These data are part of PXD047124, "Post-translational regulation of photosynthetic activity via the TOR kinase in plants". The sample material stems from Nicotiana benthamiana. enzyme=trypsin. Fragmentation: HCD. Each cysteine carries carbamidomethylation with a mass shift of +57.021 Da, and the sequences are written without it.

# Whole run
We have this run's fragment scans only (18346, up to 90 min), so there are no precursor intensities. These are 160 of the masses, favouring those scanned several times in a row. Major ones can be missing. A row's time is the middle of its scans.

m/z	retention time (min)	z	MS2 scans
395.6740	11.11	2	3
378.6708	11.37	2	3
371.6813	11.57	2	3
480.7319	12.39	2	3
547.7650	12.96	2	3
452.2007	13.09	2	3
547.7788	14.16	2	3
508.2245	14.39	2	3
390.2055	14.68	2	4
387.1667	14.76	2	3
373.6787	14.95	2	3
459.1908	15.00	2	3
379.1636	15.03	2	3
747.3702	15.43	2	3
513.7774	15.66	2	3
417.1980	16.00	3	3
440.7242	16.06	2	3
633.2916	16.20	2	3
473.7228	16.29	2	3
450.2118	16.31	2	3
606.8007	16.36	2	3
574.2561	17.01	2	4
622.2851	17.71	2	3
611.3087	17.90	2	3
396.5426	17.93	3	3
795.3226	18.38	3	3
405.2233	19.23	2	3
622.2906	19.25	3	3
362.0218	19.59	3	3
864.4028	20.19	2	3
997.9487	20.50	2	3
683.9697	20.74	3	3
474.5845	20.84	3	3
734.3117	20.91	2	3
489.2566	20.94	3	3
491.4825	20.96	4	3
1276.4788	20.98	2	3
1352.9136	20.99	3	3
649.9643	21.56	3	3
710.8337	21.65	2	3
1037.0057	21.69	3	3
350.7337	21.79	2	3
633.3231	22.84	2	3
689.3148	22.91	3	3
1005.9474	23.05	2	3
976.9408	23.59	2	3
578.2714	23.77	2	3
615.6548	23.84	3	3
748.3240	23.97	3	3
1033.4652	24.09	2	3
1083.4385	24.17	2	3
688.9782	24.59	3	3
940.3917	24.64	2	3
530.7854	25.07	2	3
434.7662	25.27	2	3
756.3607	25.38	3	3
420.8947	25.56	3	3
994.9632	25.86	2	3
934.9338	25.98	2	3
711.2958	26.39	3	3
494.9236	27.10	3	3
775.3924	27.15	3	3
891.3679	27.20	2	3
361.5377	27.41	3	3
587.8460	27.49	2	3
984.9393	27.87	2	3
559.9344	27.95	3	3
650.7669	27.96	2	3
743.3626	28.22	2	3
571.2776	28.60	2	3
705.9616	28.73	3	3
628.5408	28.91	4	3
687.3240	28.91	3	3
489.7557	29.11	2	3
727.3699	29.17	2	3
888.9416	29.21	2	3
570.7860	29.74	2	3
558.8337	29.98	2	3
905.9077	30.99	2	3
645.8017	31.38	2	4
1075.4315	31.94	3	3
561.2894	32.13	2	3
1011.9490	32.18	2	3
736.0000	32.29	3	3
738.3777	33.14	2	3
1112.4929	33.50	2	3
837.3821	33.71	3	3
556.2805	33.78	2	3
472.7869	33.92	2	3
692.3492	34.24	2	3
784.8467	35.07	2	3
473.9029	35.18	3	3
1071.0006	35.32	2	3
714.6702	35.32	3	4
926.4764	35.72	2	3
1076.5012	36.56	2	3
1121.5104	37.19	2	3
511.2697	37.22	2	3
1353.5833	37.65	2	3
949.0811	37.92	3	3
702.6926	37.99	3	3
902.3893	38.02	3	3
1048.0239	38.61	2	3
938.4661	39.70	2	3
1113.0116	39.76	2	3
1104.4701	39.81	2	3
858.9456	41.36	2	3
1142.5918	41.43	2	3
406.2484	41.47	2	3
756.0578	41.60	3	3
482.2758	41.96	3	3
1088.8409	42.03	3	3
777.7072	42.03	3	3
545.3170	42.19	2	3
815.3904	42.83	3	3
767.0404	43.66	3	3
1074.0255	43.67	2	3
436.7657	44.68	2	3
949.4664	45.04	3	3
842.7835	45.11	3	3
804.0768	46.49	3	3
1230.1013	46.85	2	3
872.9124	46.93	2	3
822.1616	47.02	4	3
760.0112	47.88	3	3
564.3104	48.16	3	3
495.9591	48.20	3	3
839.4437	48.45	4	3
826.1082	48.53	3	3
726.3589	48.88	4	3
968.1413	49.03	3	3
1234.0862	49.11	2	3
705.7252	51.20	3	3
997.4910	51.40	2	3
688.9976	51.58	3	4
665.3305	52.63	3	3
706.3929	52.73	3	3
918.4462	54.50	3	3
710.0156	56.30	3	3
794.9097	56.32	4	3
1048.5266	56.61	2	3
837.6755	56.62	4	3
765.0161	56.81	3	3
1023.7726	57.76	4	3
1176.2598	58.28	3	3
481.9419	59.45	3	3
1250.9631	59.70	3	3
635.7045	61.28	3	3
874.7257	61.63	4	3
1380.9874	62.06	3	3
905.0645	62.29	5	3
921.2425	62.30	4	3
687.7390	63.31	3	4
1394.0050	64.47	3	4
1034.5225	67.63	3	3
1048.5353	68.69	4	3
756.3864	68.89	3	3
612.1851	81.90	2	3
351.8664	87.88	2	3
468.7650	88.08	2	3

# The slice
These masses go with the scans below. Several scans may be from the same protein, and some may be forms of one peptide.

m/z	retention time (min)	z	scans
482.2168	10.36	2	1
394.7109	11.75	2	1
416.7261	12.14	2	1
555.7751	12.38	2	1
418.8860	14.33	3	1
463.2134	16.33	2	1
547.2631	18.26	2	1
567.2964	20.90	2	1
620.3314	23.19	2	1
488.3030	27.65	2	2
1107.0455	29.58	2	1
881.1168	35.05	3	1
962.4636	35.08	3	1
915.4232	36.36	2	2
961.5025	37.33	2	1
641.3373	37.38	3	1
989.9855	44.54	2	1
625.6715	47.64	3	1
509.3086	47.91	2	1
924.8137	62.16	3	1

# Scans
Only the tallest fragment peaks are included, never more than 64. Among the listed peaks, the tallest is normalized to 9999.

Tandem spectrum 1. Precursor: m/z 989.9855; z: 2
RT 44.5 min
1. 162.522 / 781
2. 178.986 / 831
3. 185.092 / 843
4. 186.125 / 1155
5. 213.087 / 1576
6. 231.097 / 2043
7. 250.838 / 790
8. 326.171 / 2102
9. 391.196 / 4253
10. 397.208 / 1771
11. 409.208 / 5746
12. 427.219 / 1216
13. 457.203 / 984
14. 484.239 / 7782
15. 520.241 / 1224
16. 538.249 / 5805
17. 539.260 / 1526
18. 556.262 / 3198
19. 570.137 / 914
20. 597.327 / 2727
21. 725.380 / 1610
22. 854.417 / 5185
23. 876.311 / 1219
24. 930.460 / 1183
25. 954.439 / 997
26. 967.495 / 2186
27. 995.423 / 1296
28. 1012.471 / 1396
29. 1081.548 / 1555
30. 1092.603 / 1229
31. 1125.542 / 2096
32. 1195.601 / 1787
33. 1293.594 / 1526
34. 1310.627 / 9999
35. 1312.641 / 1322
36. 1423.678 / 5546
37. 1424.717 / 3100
Assigned peaks: y3 at 397.208, y4 at 484.239, y5 at 597.327, y6 at 725.380, y7 at 854.417, y8 at 967.495, y9 at 1081.548, y10 at 1195.601, y11 at 1310.627, b4 at 427.219, b5 at 556.262, b9 at 1012.471, b10 at 1125.542, y11-NH3 at 1293.594, b3-H2O at 326.171, b4-H2O at 409.208, b5-H2O at 538.249, b9-NH3 at 995.423, int(TT[-18.0106]) at 185.092, int(T[-18.0106]E) at 213.087, int(IDNN) at 457.203
Top candidate: ELTT[-18.0106]EIDNNIEQISSYK (0.45) or ELT[-18.0106]TEIDNNIEQISSYK (0.25) or E[-18.0106]LTTEIDNNIEQISSYK (0.15) or something else (0.15)
These differ only in where the modification sits.

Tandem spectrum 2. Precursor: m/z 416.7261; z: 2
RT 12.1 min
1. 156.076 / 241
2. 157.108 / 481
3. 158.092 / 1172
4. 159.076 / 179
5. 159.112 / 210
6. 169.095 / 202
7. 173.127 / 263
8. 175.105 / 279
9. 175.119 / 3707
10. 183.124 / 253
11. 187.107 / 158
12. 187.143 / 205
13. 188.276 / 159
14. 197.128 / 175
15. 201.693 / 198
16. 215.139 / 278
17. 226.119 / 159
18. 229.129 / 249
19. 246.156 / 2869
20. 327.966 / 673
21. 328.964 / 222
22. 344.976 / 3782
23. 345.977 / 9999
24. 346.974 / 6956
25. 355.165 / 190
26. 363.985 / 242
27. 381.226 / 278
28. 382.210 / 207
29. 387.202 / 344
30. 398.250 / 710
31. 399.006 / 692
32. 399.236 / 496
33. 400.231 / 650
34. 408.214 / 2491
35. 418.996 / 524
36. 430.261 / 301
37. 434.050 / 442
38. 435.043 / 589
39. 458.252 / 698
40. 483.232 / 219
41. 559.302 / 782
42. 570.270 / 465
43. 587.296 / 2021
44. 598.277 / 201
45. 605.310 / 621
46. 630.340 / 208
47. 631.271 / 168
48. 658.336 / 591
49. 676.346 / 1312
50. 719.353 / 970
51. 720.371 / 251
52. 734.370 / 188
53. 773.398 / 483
Assigned peaks: y1 at 175.119, y2 at 246.156, y5 at 605.310, y6 at 676.346, b4 at 458.252, b5 at 587.296, b6 at 658.336, y1-H2O at 157.108, y1-NH3 at 158.092, y2-NH3 at 229.129, b5-NH3 at 570.270, a4 at 430.261, a5 at 559.302, a6 at 630.340, prec-NH3^2+ at 408.214
Top candidate: RAMVEAR (0.99)

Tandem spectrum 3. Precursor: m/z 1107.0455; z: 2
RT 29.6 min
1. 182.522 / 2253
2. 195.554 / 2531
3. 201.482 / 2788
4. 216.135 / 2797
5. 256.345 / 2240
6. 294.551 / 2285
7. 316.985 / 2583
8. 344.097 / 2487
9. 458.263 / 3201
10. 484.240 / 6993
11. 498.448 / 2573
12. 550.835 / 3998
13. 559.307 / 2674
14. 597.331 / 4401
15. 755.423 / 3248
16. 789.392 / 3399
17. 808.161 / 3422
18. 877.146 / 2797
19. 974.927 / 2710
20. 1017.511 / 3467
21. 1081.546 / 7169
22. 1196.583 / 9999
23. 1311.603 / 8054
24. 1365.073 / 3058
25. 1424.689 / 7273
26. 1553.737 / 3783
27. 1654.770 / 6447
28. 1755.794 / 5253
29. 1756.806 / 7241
Assigned peaks: y4 at 484.240, y5 at 597.331, y9 at 1081.546, y10 at 1196.583, y11 at 1311.603, y12 at 1424.689, y13 at 1553.737, y14 at 1654.770, y15 at 1755.794, b2 at 216.135, b4 at 458.263, b5 at 559.307, b7 at 789.392, b9 at 1017.511, y15 13C at 1756.806
Top candidate: SKELTTEIDN[+0.9840]NIEQISSYK (0.85) or SKELTTEIDNNIEQ[+0.9840]ISSYK (0.05) or SKELTTEIDNN[+0.9840]IEQISSYK (0.05)
These differ only in where the modification sits.

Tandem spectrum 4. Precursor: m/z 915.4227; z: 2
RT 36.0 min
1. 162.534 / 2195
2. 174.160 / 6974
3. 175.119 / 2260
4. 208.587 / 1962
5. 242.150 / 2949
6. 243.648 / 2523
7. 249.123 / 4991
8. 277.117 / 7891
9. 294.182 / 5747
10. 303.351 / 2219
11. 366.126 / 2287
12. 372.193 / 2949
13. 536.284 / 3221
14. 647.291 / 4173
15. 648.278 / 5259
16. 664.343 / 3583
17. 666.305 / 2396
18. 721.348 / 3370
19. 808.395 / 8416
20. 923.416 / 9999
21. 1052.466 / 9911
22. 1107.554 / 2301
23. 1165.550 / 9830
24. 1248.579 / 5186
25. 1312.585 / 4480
Assigned peaks: y2 at 294.182, y4 at 536.284, y6 at 664.343, y8 at 808.395, y9 at 923.416, y10 at 1052.466, y11 at 1165.550, y12 at 1312.585, b2 at 277.117, y12-CH4SO at 1248.579, b3-H2O at 372.193, b5-H2O at 647.291, a2 at 249.123, int(LQ) at 242.150
Top candidate: EFLQM[+15.9949]LEDSGGANQFK (0.99)

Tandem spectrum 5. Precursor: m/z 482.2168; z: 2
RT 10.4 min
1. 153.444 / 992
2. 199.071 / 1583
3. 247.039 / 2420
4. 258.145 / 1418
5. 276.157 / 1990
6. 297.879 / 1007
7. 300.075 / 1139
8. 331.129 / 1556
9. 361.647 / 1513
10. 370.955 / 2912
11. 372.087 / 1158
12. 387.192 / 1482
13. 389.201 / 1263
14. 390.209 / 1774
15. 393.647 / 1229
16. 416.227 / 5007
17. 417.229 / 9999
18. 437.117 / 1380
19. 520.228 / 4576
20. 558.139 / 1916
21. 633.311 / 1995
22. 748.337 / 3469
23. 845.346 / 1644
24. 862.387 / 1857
Assigned peaks: y2 at 276.157, y4 at 520.228, y5 at 633.311, y6 at 748.337, y7 at 862.387, b3 at 331.129, y2-H2O at 258.145, y3-H2O at 387.192, y7-NH3 at 845.346, b2-NH3 at 199.071
Top candidate: TNDIDEEK (0.99)

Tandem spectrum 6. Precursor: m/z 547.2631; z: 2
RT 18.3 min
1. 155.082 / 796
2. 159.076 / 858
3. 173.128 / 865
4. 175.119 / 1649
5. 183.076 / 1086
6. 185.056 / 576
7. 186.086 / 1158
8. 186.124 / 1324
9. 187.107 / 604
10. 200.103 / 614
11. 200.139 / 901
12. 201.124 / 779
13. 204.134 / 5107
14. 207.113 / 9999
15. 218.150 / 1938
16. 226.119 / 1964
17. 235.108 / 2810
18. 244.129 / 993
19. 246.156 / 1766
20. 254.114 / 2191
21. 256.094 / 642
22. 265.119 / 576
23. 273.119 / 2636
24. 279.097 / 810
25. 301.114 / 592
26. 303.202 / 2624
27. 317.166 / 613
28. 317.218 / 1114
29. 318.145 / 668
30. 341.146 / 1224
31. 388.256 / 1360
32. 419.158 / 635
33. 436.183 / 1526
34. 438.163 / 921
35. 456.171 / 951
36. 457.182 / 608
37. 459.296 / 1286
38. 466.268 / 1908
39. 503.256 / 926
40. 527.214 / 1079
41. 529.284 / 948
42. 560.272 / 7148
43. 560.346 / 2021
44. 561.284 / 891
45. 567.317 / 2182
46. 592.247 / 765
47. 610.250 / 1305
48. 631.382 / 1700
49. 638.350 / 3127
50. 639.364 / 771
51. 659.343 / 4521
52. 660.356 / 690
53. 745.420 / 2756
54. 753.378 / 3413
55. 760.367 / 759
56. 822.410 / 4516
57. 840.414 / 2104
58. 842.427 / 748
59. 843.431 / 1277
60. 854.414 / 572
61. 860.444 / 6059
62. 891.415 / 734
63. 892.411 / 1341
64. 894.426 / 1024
Assigned peaks: y2 at 204.134, y3 at 303.202, y4 at 466.268, y5 at 567.317, y6 at 638.350, y7 at 753.378, y8 at 840.414, b2 at 183.076, b3 at 254.114, b4 at 341.146, b5 at 456.171, b6 at 527.214, y2-H2O at 186.124, y2-NH3 at 187.107, y8-H2O at 822.410, y9-NH3 at 894.426, b5-H2O at 438.163, b7-H2O at 610.250, a2 at 155.082, a3 at 226.119
Top candidate: [-17.0265]-QAASDATYVGK (0.99)

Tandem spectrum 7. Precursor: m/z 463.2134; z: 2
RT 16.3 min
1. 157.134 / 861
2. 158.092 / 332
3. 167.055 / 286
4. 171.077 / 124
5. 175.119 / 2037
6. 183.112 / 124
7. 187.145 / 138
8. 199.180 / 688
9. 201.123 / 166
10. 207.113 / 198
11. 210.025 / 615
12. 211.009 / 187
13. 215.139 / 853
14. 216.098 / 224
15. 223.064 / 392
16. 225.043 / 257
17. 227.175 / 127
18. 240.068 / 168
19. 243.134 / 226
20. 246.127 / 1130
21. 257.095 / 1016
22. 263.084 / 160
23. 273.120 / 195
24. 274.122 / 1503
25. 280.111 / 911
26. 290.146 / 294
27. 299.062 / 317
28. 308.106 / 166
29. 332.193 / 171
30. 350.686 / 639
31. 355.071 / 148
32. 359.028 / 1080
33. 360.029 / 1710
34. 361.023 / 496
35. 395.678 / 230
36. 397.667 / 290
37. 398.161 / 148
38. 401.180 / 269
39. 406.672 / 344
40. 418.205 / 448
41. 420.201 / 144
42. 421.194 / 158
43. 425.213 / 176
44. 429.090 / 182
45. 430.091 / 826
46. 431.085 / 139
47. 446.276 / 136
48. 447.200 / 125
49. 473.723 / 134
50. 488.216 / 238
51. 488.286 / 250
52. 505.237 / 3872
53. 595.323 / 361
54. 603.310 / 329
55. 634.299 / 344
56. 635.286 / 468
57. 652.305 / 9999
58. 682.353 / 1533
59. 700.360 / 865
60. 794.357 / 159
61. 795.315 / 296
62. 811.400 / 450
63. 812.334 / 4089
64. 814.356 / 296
Assigned peaks: y1 at 175.119, y2 at 290.146, y3 at 418.205, y4 at 505.237, y5 at 652.305, y6 at 812.334, y6^2+ at 406.672, b2 at 274.122, b3 at 421.194, y1-NH3 at 158.092, y2-NH3 at 273.120, y3-NH3 at 401.180, y5-H2O at 634.299, y6-NH3 at 795.315, y6-H2O^2+ at 397.667, y6-NH3^2+ at 398.161, a2 at 246.127, int(SQ) at 216.098, int(CF-CO) at 280.111, int(CF) at 308.106
Top candidate: LCFSQDR (0.99)

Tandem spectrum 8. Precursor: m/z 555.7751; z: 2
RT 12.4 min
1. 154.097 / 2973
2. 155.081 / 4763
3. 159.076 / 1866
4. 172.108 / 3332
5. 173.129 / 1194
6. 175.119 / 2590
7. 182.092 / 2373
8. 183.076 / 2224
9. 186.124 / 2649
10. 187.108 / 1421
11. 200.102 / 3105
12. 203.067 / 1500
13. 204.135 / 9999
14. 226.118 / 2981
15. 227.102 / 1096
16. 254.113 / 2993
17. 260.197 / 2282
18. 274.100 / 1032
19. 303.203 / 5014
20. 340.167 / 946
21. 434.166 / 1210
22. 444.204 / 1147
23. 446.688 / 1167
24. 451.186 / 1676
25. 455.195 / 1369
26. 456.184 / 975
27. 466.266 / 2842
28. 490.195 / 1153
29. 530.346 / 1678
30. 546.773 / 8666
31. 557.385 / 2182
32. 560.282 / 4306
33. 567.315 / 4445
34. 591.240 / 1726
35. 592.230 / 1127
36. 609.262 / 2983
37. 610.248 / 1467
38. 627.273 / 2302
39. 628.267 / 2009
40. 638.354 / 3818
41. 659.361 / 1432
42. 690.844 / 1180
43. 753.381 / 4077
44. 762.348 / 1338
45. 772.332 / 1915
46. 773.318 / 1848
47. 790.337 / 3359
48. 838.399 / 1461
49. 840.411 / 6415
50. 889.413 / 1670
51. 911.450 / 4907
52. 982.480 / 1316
Compared with scan 6, the neutral mass is about 17.02 Da heavier. The peaks in common include scan 6's y2, y3, y4, y5, y6, y7 and y8. Moved by the same mass: scan 6's b2 to 200.102.
Assigned peaks: y2 at 204.135, y3 at 303.203, y4 at 466.266, y5 at 567.315, y6 at 638.354, y7 at 753.381, y8 at 840.411, y9 at 911.450, y10 at 982.480, b2 at 200.102, y2-H2O at 186.124, y2-NH3 at 187.108, b2-H2O at 182.092, b2-NH3 at 183.076, b3-NH3 at 254.113, b4-H2O at 340.167, b5-H2O at 455.195, b7-H2O at 627.273, b8-H2O at 790.337, b9-H2O at 889.413, a2 at 172.108, prec-H2O^2+ at 546.773, int(AS) at 159.076, int(SD) at 203.067, int(DATY) at 451.186
Top candidate: QAASDATYVGK (0.99)

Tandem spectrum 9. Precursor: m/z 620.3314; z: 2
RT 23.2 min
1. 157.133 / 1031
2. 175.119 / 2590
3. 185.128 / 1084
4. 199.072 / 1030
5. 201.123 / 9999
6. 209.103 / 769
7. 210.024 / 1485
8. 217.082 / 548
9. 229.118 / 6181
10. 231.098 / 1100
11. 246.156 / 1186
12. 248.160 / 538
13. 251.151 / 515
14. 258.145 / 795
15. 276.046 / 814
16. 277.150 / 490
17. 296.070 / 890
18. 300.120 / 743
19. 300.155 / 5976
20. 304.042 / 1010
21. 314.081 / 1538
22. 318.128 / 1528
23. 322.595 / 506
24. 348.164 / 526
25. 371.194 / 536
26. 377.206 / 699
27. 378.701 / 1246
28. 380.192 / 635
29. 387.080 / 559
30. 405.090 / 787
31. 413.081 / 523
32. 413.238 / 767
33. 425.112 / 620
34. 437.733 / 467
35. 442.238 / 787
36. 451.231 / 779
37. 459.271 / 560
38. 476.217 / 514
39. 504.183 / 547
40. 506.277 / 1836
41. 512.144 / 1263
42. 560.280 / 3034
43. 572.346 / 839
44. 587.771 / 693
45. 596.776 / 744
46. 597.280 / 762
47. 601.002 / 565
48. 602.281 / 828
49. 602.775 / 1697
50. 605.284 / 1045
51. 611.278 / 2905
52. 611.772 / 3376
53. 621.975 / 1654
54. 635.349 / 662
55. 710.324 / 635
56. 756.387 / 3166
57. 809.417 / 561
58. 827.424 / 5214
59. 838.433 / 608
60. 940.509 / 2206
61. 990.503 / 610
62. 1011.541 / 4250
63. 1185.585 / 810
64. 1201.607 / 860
Assigned peaks: y3 at 377.206, y6 at 756.387, y6^2+ at 378.701, y7 at 827.424, y8 at 940.509, y9 at 1011.541, y9^2+ at 506.277, b2 at 229.118, b3 at 300.155, b4 at 413.238, y2-H2O at 258.145, y7-H2O at 809.417, a2 at 201.123, int(IA-CO) at 157.133, int(IA) at 185.128, int(AH) at 209.103, int(ET) at 231.098, int(HL) at 251.151, int(HLE) at 380.192, int(AHLE) at 451.231
Top candidate: DIALAHLETEK (0.99)

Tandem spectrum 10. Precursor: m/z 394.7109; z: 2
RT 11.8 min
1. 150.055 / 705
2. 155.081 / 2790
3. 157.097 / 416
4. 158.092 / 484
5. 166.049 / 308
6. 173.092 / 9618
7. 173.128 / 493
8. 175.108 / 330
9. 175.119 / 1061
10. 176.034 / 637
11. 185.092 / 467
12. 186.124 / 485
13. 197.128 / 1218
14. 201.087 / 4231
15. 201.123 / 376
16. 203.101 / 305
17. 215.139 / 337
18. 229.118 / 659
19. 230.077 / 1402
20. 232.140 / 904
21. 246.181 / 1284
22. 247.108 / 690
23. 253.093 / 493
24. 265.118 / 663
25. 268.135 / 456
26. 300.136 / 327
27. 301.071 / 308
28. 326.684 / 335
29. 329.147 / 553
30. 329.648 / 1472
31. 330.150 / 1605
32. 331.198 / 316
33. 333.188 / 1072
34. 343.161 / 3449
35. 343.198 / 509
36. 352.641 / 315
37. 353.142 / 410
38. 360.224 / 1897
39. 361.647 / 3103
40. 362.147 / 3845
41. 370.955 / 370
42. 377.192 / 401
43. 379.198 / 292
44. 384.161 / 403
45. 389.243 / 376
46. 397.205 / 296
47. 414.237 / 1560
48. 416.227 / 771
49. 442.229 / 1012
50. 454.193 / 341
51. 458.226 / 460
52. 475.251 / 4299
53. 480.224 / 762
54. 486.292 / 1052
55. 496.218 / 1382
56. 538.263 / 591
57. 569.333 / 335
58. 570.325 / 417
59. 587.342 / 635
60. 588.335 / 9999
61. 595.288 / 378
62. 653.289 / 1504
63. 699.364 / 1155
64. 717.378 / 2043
Assigned peaks: y2 at 246.181, y3 at 360.224, y4 at 475.251, y5 at 588.335, y6 at 717.378, b2 at 201.087, y3-NH3 at 343.198, y4-NH3 at 458.226, y5-H2O at 570.325, y6-H2O at 699.364, a2 at 173.092, int(ID-CO) at 201.123, int(ID) at 229.118, int(DN) at 230.077, int(DNV) at 329.147, int(IDN) at 343.161, int(IDNV) at 442.229
Top candidate: AEIDNVK (0.90)

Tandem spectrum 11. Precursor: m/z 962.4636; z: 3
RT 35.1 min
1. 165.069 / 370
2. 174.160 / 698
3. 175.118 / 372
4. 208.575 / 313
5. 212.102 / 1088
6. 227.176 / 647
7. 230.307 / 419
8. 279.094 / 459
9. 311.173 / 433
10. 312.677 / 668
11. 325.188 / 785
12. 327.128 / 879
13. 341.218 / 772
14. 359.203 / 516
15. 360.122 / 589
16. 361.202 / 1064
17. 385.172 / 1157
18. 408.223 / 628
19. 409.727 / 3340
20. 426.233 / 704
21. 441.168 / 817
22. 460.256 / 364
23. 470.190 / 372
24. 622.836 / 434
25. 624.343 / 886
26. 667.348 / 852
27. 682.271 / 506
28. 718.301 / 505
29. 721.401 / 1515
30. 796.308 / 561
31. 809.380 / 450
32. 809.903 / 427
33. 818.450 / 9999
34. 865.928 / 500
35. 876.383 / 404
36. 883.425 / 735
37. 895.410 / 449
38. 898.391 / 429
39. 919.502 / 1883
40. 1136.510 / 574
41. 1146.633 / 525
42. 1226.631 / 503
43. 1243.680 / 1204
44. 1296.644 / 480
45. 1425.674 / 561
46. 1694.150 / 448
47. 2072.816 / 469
Assigned peaks: y1 at 175.118, y3 at 359.203, y6 at 624.343, y6^2+ at 312.677, y7 at 721.401, y7^2+ at 361.202, y8 at 818.450, y8^2+ at 409.727, y9 at 919.502, y9^2+ at 460.256, y11 at 1146.633, y12 at 1243.680, b2 at 227.176, b3 at 341.218, b6 at 667.348, b10 at 1136.510, int(NP) at 212.102, int(INP) at 325.188, int(PND) at 327.128, int(PDM[+15.9949]) at 360.122, int(PNLT) at 426.233, int(PEEN) at 470.190, int(PNDPEE) at 682.271
Top candidate: IINPNDPEENPDM[+15.9949]FPNLTPPPPAPSR (0.90)

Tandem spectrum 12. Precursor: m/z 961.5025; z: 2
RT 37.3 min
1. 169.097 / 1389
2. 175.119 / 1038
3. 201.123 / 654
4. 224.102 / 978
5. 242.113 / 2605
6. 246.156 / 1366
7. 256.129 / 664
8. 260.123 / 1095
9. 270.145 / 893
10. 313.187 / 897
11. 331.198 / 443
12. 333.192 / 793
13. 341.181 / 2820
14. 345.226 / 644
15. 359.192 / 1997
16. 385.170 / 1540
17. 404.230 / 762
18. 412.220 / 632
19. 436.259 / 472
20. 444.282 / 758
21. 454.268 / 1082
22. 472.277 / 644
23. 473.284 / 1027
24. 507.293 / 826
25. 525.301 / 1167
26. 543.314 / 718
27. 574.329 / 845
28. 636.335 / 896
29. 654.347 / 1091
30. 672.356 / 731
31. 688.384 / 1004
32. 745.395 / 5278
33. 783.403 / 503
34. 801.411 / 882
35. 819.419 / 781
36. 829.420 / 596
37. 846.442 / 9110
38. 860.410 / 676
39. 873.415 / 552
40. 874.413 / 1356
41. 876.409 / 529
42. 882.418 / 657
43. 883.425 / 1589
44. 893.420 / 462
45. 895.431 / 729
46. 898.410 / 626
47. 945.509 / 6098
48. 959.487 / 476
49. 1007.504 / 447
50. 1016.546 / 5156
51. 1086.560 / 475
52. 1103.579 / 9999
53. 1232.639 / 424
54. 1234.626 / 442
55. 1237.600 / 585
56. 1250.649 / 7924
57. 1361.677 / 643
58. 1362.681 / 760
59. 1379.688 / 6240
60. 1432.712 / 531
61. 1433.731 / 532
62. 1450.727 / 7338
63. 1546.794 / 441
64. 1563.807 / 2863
Assigned peaks: y1 at 175.119, y2 at 246.156, y3 at 345.226, y5 at 473.284, y6 at 574.329, y8 at 745.395, y9 at 846.442, y10 at 945.509, y11 at 1016.546, y12 at 1103.579, y13 at 1250.649, y14 at 1379.688, y15 at 1450.727, y16 at 1563.807, b3 at 260.123, b4 at 359.192, b5 at 472.277, b6 at 543.314, b7 at 672.356, b8 at 819.419, b13 at 1234.626, y9-NH3 at 829.420, y12-NH3 at 1086.560, y13-H2O at 1232.639, y14-H2O at 1361.677, y16-NH3 at 1546.794, b3-H2O at 242.113, b4-H2O at 341.181, b5-H2O at 454.268, b6-H2O at 525.301, b7-H2O at 654.347, b8-H2O at 801.411, b10-H2O at 959.487, a4 at 331.198, a5 at 444.282, int(TV) at 201.123, y14-H2O 13C at 1362.681
Top candidate: GTTVLAEFSAVTGNTGAVAR (0.99)

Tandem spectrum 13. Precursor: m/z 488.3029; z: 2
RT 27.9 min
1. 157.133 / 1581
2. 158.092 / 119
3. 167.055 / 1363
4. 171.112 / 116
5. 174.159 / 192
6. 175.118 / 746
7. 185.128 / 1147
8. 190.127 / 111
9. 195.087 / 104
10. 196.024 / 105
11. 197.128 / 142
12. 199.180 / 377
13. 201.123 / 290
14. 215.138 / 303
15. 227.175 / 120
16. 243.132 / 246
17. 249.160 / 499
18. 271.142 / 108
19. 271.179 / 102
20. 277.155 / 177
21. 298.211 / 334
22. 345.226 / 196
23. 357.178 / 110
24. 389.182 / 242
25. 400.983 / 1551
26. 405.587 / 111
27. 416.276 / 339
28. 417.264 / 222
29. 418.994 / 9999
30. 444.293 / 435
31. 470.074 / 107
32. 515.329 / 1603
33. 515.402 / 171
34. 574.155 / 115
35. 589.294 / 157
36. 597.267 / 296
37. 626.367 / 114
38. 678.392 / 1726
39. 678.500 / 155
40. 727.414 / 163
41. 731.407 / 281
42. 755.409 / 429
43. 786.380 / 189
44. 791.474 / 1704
Assigned peaks: y1 at 175.118, y3 at 345.226, y4 at 444.293, y5 at 515.329, y6 at 678.392, y7 at 791.474, b2 at 185.128, b3 at 298.211, y1-NH3 at 158.092, a2 at 157.133
Top candidate: AILYAVVAR (0.99)

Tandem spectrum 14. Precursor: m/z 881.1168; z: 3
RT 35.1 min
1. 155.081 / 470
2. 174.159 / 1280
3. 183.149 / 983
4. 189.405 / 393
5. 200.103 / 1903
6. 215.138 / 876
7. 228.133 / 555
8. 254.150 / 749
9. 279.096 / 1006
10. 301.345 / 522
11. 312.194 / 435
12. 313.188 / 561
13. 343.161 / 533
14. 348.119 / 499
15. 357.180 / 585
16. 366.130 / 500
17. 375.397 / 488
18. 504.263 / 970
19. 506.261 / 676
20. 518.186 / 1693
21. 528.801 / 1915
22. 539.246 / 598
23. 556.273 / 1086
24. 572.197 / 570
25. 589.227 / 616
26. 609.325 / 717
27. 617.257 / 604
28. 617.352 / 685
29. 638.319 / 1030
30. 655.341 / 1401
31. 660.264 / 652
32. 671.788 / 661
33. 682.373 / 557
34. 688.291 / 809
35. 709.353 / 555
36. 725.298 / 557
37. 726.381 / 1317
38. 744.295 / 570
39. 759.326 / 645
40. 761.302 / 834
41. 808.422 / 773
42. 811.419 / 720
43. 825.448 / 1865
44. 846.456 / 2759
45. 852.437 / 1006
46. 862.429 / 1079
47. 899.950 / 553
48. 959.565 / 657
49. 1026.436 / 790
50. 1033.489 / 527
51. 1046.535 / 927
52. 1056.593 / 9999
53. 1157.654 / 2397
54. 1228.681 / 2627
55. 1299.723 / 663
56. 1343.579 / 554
Assigned peaks: y4 at 504.263, y5 at 617.352, y7 at 846.456, y9 at 1056.593, y9^2+ at 528.801, y10 at 1157.654, y11 at 1228.681, y12 at 1299.723, y15^2+ at 808.422, b2 at 200.103, b3 at 313.188, b5 at 556.273, b6 at 655.341, b7 at 726.381, b8 at 825.448, y18-H2O^2+ at 899.950, b5-NH3 at 539.246, b6-NH3 at 638.319, b7-NH3 at 709.353, int(IT) at 215.138, int(LN) at 228.133, int(TPI) at 312.194, int(NEV) at 343.161, int(LNE) at 357.180, int(PITQLE) at 682.373
Top candidate: AQLNEVAVGGSSNDAATPITQLEEVK (0.75) or something else (0.25)

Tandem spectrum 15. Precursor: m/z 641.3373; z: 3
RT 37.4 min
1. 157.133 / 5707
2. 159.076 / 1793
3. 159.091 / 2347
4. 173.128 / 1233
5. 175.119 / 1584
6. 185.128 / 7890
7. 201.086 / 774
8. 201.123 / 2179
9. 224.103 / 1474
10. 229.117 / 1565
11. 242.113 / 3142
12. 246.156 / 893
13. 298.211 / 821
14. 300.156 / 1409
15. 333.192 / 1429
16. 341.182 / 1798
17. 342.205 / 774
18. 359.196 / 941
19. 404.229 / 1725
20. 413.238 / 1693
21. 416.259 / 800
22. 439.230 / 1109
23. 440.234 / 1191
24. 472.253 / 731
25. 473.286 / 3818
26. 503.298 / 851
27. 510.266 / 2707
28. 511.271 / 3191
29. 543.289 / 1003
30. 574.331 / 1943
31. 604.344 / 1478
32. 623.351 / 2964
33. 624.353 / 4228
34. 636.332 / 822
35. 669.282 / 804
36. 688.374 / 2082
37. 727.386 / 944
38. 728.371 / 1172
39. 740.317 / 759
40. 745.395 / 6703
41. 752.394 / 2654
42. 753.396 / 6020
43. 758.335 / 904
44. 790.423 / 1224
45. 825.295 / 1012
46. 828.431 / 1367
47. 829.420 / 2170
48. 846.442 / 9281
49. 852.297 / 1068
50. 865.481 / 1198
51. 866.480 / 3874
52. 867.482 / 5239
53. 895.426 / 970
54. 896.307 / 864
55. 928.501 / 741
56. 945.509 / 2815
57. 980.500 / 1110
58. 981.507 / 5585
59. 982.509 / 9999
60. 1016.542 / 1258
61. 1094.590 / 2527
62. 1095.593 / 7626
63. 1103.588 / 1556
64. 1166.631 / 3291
The same neutral mass as scan 12, in a different charge state and at about the same time. Shared peaks include scan 12's y2, y5, y6, y8, y9, y10, y11 and y12.
Assigned peaks: y1 at 175.119, y2 at 246.156, y4 at 416.259, y5 at 473.286, y6 at 574.331, y7 at 688.374, y8 at 745.395, y9 at 846.442, y10 at 945.509, y11 at 1016.542, y12 at 1103.588, b2 at 159.076, b4 at 359.196, y8-H2O at 727.386, y8-NH3 at 728.371, y9-H2O at 828.431, y9-NH3 at 829.420, y12-H2O^2+ at 543.289, b3-H2O at 242.113, b4-H2O at 341.182, int(VLAE) at 413.238
Top candidate: GTTVLAEFSAVTGNTGAVAR (0.99)

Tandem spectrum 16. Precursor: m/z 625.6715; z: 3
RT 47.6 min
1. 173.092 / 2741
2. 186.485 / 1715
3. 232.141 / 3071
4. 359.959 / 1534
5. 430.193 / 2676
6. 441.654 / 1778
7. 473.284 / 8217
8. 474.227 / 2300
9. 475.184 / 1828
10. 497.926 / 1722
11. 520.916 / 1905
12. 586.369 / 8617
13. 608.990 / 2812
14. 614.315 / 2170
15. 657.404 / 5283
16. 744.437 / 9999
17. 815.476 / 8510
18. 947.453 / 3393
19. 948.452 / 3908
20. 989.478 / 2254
Assigned peaks: y2 at 232.141, y4 at 473.284, y5 at 586.369, y6 at 657.404, y7 at 744.437, y8 at 815.476, b2 at 173.092, b4 at 430.193, b6 at 614.315, b9 at 947.453, b9 13C at 948.452
Top candidate: TAEQIAFEGIASAIIQGR (0.99)

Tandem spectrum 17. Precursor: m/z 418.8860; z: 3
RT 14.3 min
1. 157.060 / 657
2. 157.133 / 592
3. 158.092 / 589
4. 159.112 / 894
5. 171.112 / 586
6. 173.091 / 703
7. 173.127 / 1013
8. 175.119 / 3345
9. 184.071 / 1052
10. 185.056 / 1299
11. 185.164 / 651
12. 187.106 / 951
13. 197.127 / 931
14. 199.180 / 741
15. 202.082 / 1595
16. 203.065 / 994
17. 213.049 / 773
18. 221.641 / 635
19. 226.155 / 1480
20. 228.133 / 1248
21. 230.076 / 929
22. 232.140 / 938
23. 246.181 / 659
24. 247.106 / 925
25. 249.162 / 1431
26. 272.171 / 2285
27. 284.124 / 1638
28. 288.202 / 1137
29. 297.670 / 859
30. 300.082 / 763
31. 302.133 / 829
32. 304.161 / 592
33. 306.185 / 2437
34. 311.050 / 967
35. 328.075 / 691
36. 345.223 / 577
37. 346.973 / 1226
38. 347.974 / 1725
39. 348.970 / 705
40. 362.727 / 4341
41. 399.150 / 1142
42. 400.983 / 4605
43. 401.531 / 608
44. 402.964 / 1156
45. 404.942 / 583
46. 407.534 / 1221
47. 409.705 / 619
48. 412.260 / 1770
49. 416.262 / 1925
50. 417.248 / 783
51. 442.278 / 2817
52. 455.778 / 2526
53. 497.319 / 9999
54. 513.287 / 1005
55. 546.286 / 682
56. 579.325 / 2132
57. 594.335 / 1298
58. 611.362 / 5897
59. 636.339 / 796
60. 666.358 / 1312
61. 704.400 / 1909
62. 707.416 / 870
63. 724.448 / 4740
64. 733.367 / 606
Assigned peaks: y1 at 175.119, y2 at 272.171, y4 at 497.319, y4^2+ at 249.162, y5 at 611.362, y5^2+ at 306.185, y6 at 724.448, y6^2+ at 362.727, y7^2+ at 412.260, y8^2+ at 455.778, y9^2+ at 513.287, b2 at 230.076, y1-NH3 at 158.092, y5-NH3 at 594.335, y5-NH3^2+ at 297.670, y6-NH3 at 707.416, b2-NH3 at 213.049, b3-NH3 at 328.075, a2 at 202.082, int(SV-CO) at 159.112, int(DS-H2O) at 185.056, int(SV) at 187.106, int(DS) at 203.065, int(PK) at 226.155, int(IN) at 228.133, int(DSV-H2O) at 284.124, int(DSV) at 302.133
Top candidate: NDDSVINPKPR (0.99)

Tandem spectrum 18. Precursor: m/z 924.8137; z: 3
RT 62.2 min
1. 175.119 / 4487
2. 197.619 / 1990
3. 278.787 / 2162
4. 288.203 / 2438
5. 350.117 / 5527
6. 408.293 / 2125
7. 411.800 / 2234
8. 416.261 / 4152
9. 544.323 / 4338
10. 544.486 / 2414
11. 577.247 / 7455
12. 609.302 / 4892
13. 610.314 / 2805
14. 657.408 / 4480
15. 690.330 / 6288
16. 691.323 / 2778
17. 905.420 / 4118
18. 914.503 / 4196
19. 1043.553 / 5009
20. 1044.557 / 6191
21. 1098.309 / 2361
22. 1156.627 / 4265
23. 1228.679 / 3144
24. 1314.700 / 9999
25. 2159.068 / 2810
Assigned peaks: y1 at 175.119, y2 at 288.203, y3 at 416.261, y4 at 544.323, y5 at 657.408, y7 at 914.503, y8 at 1043.553, y9 at 1156.627, y11 at 1314.700, b2 at 350.117, b4 at 577.247, b5 at 690.330, b7 at 905.420, y8 13C at 1044.557
Top candidate: [+26.0157]-YCVQLSQIQAQISALEEQLQQIR (0.90)

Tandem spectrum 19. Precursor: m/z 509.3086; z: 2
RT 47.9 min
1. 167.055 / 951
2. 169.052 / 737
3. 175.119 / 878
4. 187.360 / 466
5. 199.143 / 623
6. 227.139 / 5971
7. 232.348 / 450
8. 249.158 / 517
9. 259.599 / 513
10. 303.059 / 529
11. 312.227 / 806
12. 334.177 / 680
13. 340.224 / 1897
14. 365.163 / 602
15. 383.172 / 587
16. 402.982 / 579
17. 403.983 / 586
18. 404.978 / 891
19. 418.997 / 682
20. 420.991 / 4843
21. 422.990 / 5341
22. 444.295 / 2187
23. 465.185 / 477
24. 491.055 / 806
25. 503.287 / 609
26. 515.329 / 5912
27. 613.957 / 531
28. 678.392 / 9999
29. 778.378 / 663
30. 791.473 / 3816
Relative to scan 13, this peptide measures about 42.01 Da heavier. Recurring here: that scan's y1, y4, y5, y6 and y7. Moved by the same mass: scan 13's b2 to 227.139, b3 to 340.224.
Assigned peaks: y1 at 175.119, y4 at 444.295, y5 at 515.329, y6 at 678.392, y7 at 791.473, b2 at 227.139, b3 at 340.224, b4 at 503.287, a2 at 199.143, a3 at 312.227, int(YAV) at 334.177
Top candidate: [+42.0106]-AILYAVVAR (0.99)

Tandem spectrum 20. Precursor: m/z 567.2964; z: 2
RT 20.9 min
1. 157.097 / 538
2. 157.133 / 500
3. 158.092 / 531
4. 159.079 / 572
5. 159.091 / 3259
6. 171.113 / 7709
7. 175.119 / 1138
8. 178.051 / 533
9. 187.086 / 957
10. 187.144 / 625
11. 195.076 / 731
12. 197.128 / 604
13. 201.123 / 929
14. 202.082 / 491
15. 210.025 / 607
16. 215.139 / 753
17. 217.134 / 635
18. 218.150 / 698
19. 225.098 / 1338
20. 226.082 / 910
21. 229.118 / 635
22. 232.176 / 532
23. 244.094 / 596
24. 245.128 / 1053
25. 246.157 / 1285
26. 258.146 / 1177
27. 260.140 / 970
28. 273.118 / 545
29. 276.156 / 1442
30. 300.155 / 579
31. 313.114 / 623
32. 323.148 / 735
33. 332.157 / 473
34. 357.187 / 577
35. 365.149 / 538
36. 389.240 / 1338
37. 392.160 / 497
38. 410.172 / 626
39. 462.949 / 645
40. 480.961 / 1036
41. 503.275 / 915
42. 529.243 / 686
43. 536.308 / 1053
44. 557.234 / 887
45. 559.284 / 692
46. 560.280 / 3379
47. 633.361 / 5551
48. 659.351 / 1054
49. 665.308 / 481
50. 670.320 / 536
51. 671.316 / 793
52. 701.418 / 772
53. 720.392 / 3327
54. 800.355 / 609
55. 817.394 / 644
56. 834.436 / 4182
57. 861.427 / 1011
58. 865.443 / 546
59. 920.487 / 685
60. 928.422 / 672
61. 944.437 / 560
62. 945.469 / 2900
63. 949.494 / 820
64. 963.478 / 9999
Assigned peaks: y2 at 276.156, y3 at 389.240, y4 at 536.308, y5 at 633.361, y6 at 720.392, y7 at 834.436, y8 at 963.478, b2 at 171.113, b3 at 300.155, y2-H2O at 258.146, y8-H2O at 945.469, int(VE-CO) at 201.123, int(NS) at 202.082, int(PF-CO) at 217.134, int(EN-H2O) at 226.082, int(VE) at 229.118, int(EN) at 244.094, int(PF) at 245.128
Top candidate: AVENSPFLEK (0.99)

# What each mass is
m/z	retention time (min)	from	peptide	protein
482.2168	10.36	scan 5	TNDIDEEK	Uncharacterized protein LOC104235495 (A0A1U7XM61)
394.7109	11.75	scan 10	AEIDNVK	KRT5 of Homo sapiens (or a close relative), a contaminant
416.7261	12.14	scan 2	RAMVEAR	Remorin (A0A076L1Z5)
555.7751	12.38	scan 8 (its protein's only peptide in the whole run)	QAASDATYVGK	Mitochondrial import receptor subunit TOM9-2-like (A0A1U7YPI2) (rests on one peptide)
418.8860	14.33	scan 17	NDDSVINPKPR	Uncharacterized protein LOC104235495 (A0A1U7XM61)
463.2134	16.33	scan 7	LCFSQDR	Vesicle-associated membrane protein 714 isoform X1 (A0A1U7XR09)
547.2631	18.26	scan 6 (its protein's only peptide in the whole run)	[-17.0265]-QAASDATYVGK	Mitochondrial import receptor subunit TOM9-2-like (A0A1U7YPI2) (rests on one peptide)
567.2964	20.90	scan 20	AVENSPFLEK	Heat shock cognate protein 80-like (A0A1U7VN87)
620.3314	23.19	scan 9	DIALAHLETEK	Remorin (A0A076L1Z5)
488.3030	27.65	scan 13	AILYAVVAR	Vesicle-associated membrane protein 714 isoform X1 (A0A1U7XR09)
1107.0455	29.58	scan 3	SKELTTEIDN[+0.9840]NIEQISSYK (site uncertain)	KRT10 of Homo sapiens (or a close relative), a contaminant
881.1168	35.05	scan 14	AQLNEVAVGGSSNDAATPITQLEEVK (uncertain)	-
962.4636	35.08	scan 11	IINPNDPEENPDM[+15.9949]FPNLTPPPPAPSR	a variant or close relative of RIN4
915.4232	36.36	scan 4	EFLQM[+15.9949]LEDSGGANQFK	Uncharacterized protein LOC104235495 (A0A1U7XM61)
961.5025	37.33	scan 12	GTTVLAEFSAVTGNTGAVAR	Vesicle-associated membrane protein 714 isoform X1 (A0A1U7XR09)
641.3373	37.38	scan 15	GTTVLAEFSAVTGNTGAVAR	Vesicle-associated membrane protein 714 isoform X1 (A0A1U7XR09)
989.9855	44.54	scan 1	ELTT[-18.0106]EIDNNIEQISSYK (site uncertain)	KRT10 of Homo sapiens (or a close relative), a contaminant
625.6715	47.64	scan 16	TAEQIAFEGIASAIIQGR	Uncharacterized protein LOC104235495 (A0A1U7XM61)
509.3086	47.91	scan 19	[+42.0106]-AILYAVVAR	Vesicle-associated membrane protein 714 isoform X1 (A0A1U7XR09)
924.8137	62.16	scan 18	[+26.0157]-YCVQLSQIQAQISALEEQLQQIR	KRT10 of Homo sapiens (or a close relative), a contaminant

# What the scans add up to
- Scans 1, 3 and 18: 3 peptides of Keratin, type I cytoskeletal 10 (KRT10, P13645, Homo sapiens), a common contaminant. These scans cover residues 344-362 and 400-422 of its 584 residues.
- Scans 2 and 9: 2 peptides of Remorin (LOC107810092, A0A076L1Z5, Nicotiana tabacum). These scans cover residues 52-62 and 137-143 of its 174 residues.
- Scans 4, 5, 16 and 17: 4 peptides of Uncharacterized protein LOC104235495 (LOC104235495, A0A1U7XM61, Nicotiana sylvestris). These scans cover residues 117-127, 544-559, 674-691 and 839-846 of its 931 residues.
- Scans 7, 12, 13, 15 and 19: 3 peptides of Vesicle-associated membrane protein 714 isoform X1 (LOC104237012, A0A1U7XR09, Nicotiana sylvestris). These scans cover residues 2-30 and 44-50 of its 220 residues.